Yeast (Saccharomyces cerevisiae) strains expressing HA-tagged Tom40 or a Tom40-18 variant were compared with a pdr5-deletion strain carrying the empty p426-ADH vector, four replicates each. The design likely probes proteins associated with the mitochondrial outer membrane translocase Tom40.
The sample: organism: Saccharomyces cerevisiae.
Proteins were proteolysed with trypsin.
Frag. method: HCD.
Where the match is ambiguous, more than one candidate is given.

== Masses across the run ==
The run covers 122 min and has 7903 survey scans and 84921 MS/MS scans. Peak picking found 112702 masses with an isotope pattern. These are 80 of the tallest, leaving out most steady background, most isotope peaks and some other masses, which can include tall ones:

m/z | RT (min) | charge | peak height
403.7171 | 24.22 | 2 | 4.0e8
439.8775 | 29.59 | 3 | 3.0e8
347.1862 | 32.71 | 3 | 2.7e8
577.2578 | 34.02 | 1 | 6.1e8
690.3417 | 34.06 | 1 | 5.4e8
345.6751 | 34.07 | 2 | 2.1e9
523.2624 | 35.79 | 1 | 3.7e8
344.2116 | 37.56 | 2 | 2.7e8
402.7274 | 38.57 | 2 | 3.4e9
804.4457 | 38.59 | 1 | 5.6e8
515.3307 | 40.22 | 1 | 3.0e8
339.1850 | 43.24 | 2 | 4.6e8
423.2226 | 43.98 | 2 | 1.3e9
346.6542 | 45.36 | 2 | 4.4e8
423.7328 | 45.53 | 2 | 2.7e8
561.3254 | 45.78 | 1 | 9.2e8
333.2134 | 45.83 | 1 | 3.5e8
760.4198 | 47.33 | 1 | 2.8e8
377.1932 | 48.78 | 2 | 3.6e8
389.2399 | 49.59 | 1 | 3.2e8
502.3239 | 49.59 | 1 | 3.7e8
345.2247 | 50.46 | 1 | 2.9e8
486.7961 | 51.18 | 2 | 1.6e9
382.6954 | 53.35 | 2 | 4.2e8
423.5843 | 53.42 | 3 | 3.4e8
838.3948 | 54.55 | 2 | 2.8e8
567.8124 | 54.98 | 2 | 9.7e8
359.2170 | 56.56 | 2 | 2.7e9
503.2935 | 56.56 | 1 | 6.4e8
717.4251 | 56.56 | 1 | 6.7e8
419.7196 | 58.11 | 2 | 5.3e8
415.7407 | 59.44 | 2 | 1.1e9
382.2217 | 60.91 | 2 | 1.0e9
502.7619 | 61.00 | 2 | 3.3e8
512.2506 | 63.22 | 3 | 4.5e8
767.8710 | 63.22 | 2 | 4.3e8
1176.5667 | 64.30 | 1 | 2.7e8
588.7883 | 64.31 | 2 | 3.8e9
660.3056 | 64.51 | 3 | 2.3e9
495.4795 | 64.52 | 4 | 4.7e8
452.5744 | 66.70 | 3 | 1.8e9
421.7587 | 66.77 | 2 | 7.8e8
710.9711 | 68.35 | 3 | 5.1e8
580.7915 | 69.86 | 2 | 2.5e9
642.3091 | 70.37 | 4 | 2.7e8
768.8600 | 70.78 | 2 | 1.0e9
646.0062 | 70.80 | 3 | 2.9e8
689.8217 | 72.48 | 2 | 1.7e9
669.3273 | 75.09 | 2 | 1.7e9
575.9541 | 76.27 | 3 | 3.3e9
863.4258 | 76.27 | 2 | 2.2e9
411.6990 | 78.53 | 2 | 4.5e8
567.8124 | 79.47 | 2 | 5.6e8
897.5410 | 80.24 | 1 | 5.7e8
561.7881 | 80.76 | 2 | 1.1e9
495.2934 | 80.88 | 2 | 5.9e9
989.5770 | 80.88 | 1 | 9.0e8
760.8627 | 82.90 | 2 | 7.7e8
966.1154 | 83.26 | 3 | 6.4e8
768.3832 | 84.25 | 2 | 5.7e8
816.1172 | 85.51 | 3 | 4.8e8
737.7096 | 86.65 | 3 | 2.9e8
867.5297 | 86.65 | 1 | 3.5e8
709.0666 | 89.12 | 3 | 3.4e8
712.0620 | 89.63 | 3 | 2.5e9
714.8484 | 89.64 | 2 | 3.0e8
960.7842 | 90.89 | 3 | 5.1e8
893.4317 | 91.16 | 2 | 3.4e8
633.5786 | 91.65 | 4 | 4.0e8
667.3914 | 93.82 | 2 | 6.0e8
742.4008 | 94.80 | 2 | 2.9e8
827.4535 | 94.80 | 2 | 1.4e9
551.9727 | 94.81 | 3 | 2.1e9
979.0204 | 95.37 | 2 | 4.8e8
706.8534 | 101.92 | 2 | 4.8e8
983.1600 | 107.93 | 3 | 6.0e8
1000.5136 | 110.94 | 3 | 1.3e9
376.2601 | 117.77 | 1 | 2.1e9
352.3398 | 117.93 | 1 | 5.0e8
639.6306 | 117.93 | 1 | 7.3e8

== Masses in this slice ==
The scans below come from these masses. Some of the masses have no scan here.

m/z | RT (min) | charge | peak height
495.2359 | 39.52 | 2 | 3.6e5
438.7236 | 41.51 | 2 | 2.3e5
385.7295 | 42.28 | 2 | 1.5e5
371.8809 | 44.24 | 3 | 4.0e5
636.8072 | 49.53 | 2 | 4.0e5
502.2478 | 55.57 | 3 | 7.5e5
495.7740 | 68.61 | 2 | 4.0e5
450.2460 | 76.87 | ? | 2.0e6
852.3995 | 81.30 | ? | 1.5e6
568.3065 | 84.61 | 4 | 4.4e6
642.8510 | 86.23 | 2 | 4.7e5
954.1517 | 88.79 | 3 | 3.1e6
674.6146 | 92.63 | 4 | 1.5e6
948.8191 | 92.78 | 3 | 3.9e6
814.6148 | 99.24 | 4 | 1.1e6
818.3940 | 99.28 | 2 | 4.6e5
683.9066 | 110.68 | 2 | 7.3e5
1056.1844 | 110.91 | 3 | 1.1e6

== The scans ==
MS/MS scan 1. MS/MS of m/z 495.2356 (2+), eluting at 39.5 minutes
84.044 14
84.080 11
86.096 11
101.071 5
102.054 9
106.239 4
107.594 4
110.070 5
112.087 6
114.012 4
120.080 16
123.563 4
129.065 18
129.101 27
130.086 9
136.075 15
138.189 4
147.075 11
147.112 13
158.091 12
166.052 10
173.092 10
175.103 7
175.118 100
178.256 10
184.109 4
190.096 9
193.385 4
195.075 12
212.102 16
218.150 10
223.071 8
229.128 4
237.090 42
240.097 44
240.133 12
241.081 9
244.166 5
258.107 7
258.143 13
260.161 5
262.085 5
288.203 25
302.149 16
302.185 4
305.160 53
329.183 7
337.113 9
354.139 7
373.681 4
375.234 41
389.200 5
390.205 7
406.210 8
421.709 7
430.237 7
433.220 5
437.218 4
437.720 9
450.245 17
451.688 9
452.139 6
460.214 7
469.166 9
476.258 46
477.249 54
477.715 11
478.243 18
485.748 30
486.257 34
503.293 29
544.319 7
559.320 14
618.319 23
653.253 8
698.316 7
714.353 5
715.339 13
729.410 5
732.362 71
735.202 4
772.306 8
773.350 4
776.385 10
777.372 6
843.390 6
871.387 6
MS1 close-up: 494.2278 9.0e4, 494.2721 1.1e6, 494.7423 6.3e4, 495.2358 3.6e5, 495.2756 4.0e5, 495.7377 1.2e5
Fragment assignments: y1 +R = 175.118, y2 +L = 288.203, y3 +S = 375.234, y4 +Q = 503.293, y5 +D = 618.319, y6 +N = 732.362, b2 +EQ = 258.107, y1-NH3 = 158.091, y6-H2O = 714.353, y6-NH3 = 715.339, y7-NH3 = 843.390, y7-H2O^2+ = 421.709, b2-H2O = 240.097, b2-NH3 = 241.081, b3-H2O = 354.139, b4-H2O = 469.166, a1 = 102.054, int(QSL) = 329.183, Imm-E-H2O = 84.044, Imm-L/I = 86.096, Imm-Q = 101.071, Imm-R-NH3 = 112.087
Possible identities:
- EQNDQSLR, 99%

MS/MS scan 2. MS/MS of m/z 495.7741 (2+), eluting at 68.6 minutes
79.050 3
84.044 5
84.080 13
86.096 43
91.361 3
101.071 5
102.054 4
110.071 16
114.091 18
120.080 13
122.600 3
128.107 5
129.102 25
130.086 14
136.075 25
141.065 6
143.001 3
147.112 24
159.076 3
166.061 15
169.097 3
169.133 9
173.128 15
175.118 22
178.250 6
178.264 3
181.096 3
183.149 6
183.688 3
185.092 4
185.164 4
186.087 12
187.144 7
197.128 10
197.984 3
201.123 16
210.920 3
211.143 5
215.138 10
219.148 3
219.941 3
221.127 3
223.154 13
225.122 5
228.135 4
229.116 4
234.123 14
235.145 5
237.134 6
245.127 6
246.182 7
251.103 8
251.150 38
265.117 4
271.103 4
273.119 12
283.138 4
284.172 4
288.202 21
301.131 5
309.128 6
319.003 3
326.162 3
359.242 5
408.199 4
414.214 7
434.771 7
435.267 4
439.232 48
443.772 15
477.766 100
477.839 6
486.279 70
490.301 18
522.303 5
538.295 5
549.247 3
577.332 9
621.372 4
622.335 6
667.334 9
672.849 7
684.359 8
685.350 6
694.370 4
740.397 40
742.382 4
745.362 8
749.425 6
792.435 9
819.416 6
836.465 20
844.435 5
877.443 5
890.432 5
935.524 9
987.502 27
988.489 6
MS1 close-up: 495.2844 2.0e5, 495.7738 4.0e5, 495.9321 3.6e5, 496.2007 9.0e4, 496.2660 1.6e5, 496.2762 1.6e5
Fragment assignments: y1 +K = 147.112, y2 +V = 246.182, y4 +PF = 490.301, y5 +S = 577.332, y6 +Y = 740.397, y7^2+ +H = 439.232, b2 +LH = 251.150, b3 +Y = 414.214, b6 +SPF = 745.362, b7 +V = 844.435, y1-H2O = 129.102, y1-NH3 = 130.086, a2 = 223.154, Imm-K-NH3 = 84.080, Imm-L/I = 86.096, Imm-H = 110.071, Imm-F = 120.080, Imm-Y = 136.075
Possible identities:
- LHYSPFVK, 99%

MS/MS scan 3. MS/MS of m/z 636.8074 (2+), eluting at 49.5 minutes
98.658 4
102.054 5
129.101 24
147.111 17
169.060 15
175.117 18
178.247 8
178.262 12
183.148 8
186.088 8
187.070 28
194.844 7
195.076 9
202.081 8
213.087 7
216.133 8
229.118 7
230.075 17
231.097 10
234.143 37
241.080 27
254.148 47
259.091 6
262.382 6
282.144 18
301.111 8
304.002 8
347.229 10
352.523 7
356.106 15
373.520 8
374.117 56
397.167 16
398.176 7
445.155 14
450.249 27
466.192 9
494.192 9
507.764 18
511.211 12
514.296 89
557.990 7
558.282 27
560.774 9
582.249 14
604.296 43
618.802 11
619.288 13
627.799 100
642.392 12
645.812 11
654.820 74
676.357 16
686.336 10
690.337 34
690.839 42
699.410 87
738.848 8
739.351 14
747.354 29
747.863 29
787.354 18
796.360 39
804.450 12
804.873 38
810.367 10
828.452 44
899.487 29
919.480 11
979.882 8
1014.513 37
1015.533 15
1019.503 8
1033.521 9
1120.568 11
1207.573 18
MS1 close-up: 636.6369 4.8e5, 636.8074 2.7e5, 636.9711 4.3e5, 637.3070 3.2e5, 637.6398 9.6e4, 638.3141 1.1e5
Fragment assignments: y1 +R = 175.117, y4 +PLE = 514.296, y5 +K = 642.392, y6 +G = 699.410, y7 +E = 828.452, y8 +A = 899.487, y8^2+ = 450.249, y9 +D = 1014.513, y9^2+ = 507.764, y10^2+ +T = 558.282, b2 +[+42.0106]-DT = 259.091, b3 +D = 374.117, b4 +A = 445.155, b2-H2O = 241.080, b3-H2O = 356.106, a2 = 231.097, precursor-H2O^2+ = 627.799, Imm-E = 102.054
Possible identities:
- [+42.0106]-DTDAEGKPLER, 80%
- anything else, 20%

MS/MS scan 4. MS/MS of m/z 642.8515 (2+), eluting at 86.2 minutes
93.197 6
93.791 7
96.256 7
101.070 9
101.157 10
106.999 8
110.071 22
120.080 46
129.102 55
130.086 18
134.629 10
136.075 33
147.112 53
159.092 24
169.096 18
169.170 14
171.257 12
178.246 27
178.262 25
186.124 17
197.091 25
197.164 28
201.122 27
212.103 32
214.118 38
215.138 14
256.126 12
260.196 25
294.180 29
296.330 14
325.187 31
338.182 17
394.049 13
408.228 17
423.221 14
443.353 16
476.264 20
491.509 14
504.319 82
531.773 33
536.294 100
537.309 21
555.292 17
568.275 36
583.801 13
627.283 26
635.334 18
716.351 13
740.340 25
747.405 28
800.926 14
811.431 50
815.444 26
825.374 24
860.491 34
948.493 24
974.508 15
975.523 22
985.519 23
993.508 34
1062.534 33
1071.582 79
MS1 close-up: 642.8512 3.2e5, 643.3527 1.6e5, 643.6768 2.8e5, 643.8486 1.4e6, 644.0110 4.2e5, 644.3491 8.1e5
Fragment assignments: y1 +K = 147.112, y2 +L = 260.196, y4 +PF = 504.319, y6 +QD = 747.405, y7 +L = 860.491, y9 +PN = 1071.582, y9^2+ = 536.294, b2 +VN = 214.118, y1-H2O = 129.102, y1-NH3 = 130.086, b2-NH3 = 197.091, a2 = 186.124, int(PNL) = 325.187, int(PNLQD) = 568.275, Imm-Q = 101.070, Imm-F = 120.080
Possible identities:
- VNPNLQDPFLK, 99%

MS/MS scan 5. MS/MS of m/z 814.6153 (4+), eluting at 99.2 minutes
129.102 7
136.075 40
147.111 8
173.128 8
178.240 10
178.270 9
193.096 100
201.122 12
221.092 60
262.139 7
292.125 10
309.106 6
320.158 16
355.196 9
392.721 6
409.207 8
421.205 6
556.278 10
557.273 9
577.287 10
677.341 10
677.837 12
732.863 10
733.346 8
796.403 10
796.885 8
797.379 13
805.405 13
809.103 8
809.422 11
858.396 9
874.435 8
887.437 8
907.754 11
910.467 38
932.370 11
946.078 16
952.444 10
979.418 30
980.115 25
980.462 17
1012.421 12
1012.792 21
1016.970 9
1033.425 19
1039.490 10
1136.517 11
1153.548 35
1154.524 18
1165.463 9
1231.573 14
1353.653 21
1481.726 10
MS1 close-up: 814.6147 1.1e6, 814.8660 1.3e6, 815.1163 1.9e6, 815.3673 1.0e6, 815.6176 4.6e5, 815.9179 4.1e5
Fragment assignments: y1 +K = 147.111, y2 +D = 262.139, y3 +F = 409.207, y4 +F = 556.278, y7 +PEK = 910.467, y8 +E = 1039.490, y9 +N = 1153.548, y9^2+ = 577.287, y11 +SI = 1353.653, y11^2+ = 677.341, y12 +Q = 1481.726, y13^2+ +Q = 805.405, y15^2+ +MY = 952.444, y16^2+ +E = 1016.970, y23^3+ = 979.418, b2 +GY = 221.092, b3 +V = 320.158, b4 +T = 421.205, y1-H2O = 129.102, y6-NH3 = 796.403, y9-NH3 = 1136.517, y12-NH3^2+ = 732.863, y13-NH3^2+ = 796.885, a2 = 193.096, int(VT-CO) = 173.128, int(VT) = 201.122, int(PEK) = 355.196, Imm-Y = 136.075, y11^2+ isotope = 677.837
Possible identities:
- GYVTDMQHYQEMYQQSINEPEKFFDK, 99%

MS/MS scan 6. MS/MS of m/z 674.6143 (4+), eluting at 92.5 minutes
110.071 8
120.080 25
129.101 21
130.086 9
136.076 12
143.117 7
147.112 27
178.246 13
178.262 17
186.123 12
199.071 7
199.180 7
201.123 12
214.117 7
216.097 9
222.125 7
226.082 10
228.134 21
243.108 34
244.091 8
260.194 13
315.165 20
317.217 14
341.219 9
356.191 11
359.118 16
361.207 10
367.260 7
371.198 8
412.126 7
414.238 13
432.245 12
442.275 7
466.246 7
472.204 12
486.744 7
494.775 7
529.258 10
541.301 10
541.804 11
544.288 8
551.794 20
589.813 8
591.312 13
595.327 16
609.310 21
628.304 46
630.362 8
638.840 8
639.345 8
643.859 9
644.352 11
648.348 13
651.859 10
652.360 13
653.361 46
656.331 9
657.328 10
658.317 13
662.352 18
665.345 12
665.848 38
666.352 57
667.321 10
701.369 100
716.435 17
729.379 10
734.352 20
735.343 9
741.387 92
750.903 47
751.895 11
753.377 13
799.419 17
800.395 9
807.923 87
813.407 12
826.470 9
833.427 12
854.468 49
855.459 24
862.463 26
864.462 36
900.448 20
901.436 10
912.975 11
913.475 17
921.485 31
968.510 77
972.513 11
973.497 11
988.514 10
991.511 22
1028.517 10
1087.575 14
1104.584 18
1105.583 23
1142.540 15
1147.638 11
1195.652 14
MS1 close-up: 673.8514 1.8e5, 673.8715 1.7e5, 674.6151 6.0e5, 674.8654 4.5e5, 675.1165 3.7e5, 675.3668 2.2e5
Fragment assignments: y1 +K = 147.112, y2 +I = 260.194, y7 = 716.435, y10^2+ +DRN[+0.9840] = 551.794, y11^2+ +D = 609.310, y12^2+ +L = 665.848, y13^2+ +A = 701.369, y14^2+ +V = 750.903, y15^2+ +N = 807.923, y16^2+ +L = 864.462, y17^2+ +N = 921.485, y18^3+ +L = 652.360, b5 = 628.304, b6 +L = 741.387, b6^2+ = 371.198, b7 +L = 854.468, b8 +N = 968.510, b9^2+ +L = 541.301, b10 +N = 1195.652, y1-H2O = 129.101, y1-NH3 = 130.086, y12-NH3^2+ = 657.328, y15-NH3^2+ = 799.419, y16-H2O^2+ = 855.459, y17-NH3^2+ = 912.975, b10-NH3^2+ = 589.813, b11-NH3^2+ = 639.345, a7 = 826.470, int(NV-CO) = 186.123, int(NV) = 214.117, int(QS) = 216.097, int(NE-H2O) = 226.082, int(LN) = 228.134, int(NE) = 244.091, int(LLN) = 341.219, int(NED) = 359.118, int(NEDL) = 472.204, b9^2+ isotope = 541.804, y12^2+ isotope = 666.352, y17-NH3^2+ isotope = 913.475
Possible identities:
- IRNEDLLNLNVALDDRN[+0.9840]GQSALIK, 95%

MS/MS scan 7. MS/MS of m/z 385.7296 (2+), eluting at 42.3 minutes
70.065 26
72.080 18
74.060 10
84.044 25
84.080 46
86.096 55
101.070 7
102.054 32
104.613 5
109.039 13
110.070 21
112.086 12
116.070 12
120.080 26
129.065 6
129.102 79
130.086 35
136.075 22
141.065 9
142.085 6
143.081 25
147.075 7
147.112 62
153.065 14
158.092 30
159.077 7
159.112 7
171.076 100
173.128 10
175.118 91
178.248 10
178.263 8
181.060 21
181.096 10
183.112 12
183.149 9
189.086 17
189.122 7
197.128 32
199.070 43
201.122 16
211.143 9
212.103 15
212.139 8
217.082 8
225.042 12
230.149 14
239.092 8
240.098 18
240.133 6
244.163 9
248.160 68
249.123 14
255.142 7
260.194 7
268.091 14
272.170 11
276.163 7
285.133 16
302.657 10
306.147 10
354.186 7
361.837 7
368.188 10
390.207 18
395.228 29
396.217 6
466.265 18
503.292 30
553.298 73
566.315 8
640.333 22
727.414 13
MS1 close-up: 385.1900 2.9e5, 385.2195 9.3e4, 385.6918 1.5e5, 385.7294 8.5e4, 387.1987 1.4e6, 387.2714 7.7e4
Fragment assignments: no ion series assigned
Possible identities: unknown

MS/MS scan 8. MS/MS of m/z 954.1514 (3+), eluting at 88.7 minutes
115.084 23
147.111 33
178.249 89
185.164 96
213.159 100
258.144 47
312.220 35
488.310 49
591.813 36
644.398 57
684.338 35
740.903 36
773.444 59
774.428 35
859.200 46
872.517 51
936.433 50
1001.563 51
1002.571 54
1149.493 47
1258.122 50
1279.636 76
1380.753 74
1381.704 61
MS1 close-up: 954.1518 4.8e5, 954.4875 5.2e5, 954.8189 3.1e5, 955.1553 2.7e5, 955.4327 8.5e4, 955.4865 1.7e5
Fragment assignments: y1 +K = 147.111, y4 +LVE = 488.310, y6 +GV = 644.398, y7 +E = 773.444, y8 +V = 872.517, y9 +E = 1001.563, y11 +DY = 1279.636, b2 +IV = 213.159, b13^2+ = 684.338, y2-H2O = 258.144, a2 = 185.164, y9 isotope = 1002.571
Possible identities:
- IVVM[+15.9949]GNTHTVNANLTDYEVEGVLVEK, 90%

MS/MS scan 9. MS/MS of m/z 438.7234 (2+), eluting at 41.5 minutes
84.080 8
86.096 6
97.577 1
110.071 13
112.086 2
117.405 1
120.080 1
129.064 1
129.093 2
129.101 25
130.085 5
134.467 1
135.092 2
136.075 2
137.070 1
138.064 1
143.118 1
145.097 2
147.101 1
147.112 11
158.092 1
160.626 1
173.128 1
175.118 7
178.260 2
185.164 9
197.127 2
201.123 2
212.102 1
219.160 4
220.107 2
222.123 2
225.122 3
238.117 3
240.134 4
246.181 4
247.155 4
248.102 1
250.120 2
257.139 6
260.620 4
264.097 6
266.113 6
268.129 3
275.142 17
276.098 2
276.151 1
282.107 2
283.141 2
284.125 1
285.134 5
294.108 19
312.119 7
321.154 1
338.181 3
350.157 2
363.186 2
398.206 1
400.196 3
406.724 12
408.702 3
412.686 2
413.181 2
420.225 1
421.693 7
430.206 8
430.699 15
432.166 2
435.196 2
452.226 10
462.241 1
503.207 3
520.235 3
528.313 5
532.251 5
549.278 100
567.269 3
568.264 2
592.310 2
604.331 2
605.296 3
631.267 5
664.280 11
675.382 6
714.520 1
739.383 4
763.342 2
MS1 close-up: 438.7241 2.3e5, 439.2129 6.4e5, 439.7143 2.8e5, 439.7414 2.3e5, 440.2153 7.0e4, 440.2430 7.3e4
Fragment assignments: y1 +K = 147.112, y2 +V = 246.181, y5 +M[+15.9949]AQ = 592.310, y6 +F = 739.383, b2 +HF = 285.134, b3 +M[+15.9949] = 432.166, b4 +A = 503.207, b5 +Q = 631.267, y1-H2O = 129.101, y1-NH3 = 130.085, y5-CH4SO = 528.313, y6-CH4SO = 675.382, b5-CH4SO = 567.269, a2 = 257.139, precursor-CH4SO^2+ = 406.724, precursor-NH3^2+ = 430.206, Imm-K-NH3 = 84.080, Imm-H = 110.071, Imm-F = 120.080
Possible identities:
- HFM[+15.9949]AQVK, 99%

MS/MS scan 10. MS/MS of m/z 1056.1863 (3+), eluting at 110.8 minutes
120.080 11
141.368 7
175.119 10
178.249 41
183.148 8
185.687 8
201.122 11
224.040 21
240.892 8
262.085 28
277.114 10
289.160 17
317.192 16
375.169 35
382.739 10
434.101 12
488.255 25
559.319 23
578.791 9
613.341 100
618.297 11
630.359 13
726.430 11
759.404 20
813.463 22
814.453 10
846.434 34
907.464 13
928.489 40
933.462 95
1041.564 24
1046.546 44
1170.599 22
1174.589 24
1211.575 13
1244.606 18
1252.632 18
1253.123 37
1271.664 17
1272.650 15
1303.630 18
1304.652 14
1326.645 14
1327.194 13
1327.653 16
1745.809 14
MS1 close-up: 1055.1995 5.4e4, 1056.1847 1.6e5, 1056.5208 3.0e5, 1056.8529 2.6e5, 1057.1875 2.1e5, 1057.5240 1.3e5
Fragment assignments: y1 +R = 175.119, y2 +N = 289.160, y5 +PNI = 613.341, y6 +L = 726.430, y7 +S = 813.463, y8 +D = 928.489, y9 +I = 1041.564, y10 +E = 1170.599, y11 +T = 1271.664, y15 = 1745.809, b2 +NM[+15.9949] = 262.085, b3 +L = 375.169, b4 +I = 488.255, b5-NH3 = 618.297, Imm-F = 120.080
Possible identities:
- NM[+15.9949]LIFPLFISDNPDDFTEIDSLPNINR, 99%

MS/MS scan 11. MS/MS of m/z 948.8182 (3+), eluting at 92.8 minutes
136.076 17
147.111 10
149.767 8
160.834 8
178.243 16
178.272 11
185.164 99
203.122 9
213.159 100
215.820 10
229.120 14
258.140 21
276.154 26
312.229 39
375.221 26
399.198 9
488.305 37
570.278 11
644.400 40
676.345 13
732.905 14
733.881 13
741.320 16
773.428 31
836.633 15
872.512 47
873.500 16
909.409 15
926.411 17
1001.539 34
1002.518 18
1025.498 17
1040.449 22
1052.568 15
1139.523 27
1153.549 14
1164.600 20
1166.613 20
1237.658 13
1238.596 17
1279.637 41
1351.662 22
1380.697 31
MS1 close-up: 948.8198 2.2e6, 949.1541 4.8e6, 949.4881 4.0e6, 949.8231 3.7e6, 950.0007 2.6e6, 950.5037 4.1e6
Compared with scan 8, this peptide measures about 16.00 Da lighter. Shared peaks include that scan's b2, y1, y4, y6, y7, y8 and y11. Shifted by that mass, divided by the ion's charge: scan 8's b13^2+ to 676.345.
Fragment assignments: y1 +K = 147.111, y2 +E = 276.154, y3 +V = 375.221, y4 +L = 488.305, y6 +GV = 644.400, y7 +E = 773.428, y8 +V = 872.512, y9 +E = 1001.539, y10 +Y = 1164.600, y11 +D = 1279.637, y12 +T = 1380.697, b2 +IV = 213.159, b3 +V = 312.229, b10 = 1052.568, b11 +N = 1166.613, b12 +A = 1237.658, b13 +N = 1351.662, b13^2+ = 676.345, y2-H2O = 258.140, a2 = 185.164, int(VNAN) = 399.198, Imm-Y = 136.076
Possible identities:
- IVVMGNTHTVNANLTDYEVEGVLVEK, 99%

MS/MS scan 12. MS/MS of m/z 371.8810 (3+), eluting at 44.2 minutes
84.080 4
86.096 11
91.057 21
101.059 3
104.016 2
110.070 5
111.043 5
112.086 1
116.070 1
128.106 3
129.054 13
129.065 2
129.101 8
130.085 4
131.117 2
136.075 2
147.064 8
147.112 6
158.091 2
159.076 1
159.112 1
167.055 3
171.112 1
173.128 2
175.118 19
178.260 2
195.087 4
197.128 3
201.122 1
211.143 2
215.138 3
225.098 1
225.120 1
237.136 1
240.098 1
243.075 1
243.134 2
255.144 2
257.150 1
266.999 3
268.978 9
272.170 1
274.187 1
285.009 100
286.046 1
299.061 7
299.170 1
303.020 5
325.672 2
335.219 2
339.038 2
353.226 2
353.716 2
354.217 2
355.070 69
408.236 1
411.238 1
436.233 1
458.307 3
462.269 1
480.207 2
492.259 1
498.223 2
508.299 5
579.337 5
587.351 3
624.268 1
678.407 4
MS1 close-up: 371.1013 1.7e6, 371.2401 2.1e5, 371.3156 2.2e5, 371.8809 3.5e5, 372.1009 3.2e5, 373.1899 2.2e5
Fragment assignments: y1 +R = 175.118, y2 +V = 274.187, y3 +H = 411.238, y4 +P = 508.299, y5 +A = 579.337, y6 +V = 678.407, y7^2+ +H = 408.236, b3 +LQG = 299.170, b4 +H = 436.233, y1-NH3 = 158.091, y9-NH3^2+ = 492.259, b2-NH3 = 225.120, Imm-L/I = 86.096, Imm-H = 110.070, Imm-R-NH3 = 112.086
Possible identities:
- LQGHVAPHVR, 90%

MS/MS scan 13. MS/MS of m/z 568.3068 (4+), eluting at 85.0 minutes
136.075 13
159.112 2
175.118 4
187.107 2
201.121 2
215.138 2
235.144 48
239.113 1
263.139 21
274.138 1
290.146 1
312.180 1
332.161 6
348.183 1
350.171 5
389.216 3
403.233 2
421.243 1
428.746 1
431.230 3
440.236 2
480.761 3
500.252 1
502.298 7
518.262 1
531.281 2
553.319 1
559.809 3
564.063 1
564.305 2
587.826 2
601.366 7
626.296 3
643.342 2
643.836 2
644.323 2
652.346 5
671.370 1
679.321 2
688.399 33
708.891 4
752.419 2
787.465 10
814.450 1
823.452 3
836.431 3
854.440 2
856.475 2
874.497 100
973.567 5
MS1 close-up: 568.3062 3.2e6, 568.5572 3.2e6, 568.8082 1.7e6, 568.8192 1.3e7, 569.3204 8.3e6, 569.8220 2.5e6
Fragment assignments: y1 +R = 175.118, y2 +H = 312.180, y3 +Q = 440.236, y4 +L = 553.319, y6 +AQ = 752.419, y7 +A = 823.452, y8^2+ +H = 480.761, y9^2+ +T = 531.281, y10^2+ +L = 587.826, y11^2+ +E = 652.346, y12^2+ +L = 708.891, b7 = 854.440, y11-H2O^2+ = 643.342, y11-NH3^2+ = 643.836, b5-H2O = 626.296, b7-H2O = 836.431, a2 = 215.138, Imm-Y = 136.075
Possible identities:
- EIYHTPLLELTHAAQLQHR, 99%

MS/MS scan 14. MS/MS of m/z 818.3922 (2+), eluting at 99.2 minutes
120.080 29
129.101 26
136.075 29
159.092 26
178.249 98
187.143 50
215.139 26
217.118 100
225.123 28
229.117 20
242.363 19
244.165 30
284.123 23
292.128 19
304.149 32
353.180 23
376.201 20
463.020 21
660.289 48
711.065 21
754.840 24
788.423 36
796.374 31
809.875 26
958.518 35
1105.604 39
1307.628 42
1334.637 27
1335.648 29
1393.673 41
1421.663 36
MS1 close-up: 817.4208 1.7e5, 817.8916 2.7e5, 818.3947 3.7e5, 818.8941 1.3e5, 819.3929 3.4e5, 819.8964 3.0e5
Fragment assignments: no ion series assigned
Possible identities: unassigned

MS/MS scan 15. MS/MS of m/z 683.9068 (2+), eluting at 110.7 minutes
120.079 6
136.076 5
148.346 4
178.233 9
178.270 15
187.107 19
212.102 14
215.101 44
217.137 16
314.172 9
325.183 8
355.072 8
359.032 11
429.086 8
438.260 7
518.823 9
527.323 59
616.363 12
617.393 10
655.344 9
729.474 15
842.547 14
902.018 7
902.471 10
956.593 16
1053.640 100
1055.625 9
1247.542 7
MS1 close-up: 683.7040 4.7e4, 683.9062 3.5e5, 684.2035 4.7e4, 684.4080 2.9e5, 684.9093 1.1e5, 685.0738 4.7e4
Fragment assignments: y6 = 729.474, y7 +L = 842.547, y8 +N = 956.593, y9 +P = 1053.640, y9^2+ = 527.323, b2 +DV = 215.101, b3 +V = 314.172, y11-H2O^2+ = 617.393, a2 = 187.107, int(PN) = 212.102
Possible identities:
- DVVPNLLNLLTR, 90%

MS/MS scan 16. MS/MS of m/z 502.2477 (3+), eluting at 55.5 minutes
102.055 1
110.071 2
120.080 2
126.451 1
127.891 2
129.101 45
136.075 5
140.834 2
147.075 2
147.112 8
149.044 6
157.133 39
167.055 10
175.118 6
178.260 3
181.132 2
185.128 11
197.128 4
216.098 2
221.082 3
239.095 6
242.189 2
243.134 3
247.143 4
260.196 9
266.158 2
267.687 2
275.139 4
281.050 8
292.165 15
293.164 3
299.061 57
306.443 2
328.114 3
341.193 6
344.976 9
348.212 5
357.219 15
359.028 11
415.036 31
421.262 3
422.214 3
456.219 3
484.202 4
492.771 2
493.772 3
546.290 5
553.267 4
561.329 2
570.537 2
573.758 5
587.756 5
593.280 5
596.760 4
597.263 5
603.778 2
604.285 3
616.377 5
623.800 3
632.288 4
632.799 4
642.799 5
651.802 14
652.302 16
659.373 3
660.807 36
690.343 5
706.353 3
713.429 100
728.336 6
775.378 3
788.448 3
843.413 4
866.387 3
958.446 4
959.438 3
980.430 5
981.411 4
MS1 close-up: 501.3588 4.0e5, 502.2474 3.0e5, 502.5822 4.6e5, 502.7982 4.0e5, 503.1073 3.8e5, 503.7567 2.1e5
Fragment assignments: y1 +K = 147.112, y3 +GH = 341.193, y4 +D = 456.219, y5 +H = 593.280, y6 +I = 706.353, y7 +H = 843.413, y7^2+ = 422.214, y8 +D = 958.446, y9^2+ +F = 553.267, y10^2+ +T = 603.778, y11^2+ +G = 632.288, y12^2+ +G = 660.807, b2 +AL = 185.128, y1-H2O = 129.101, y2-H2O = 266.158, y12-H2O^2+ = 651.802, y12-NH3^2+ = 652.302, a2 = 157.133, int(GGT) = 216.098, Imm-H = 110.071, Imm-F = 120.080, y10^2+ isotope = 604.285
Possible identities:
- ALGGTFDHIHDGHK, 99%

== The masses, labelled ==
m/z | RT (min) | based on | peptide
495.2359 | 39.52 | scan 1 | EQNDQSLR
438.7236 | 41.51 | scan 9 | HFM[+15.9949]AQVK
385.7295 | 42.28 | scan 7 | unassigned
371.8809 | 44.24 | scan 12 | LQGHVAPHVR
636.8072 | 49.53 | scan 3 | [+42.0106]-DTDAEGKPLER (uncertain)
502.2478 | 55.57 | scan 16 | ALGGTFDHIHDGHK
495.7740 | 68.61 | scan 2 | LHYSPFVK
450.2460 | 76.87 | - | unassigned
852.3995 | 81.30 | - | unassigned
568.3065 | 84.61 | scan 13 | EIYHTPLLELTHAAQLQHR
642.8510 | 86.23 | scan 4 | VNPNLQDPFLK
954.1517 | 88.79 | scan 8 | IVVM[+15.9949]GNTHTVNANLTDYEVEGVLVEK
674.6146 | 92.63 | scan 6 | IRNEDLLNLNVALDDRN[+0.9840]GQSALIK
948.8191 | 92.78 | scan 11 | IVVMGNTHTVNANLTDYEVEGVLVEK
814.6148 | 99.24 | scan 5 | GYVTDMQHYQEMYQQSINEPEKFFDK
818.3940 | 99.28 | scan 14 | unassigned
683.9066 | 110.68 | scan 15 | DVVPNLLNLLTR
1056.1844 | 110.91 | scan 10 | NM[+15.9949]LIFPLFISDNPDDFTEIDSLPNINR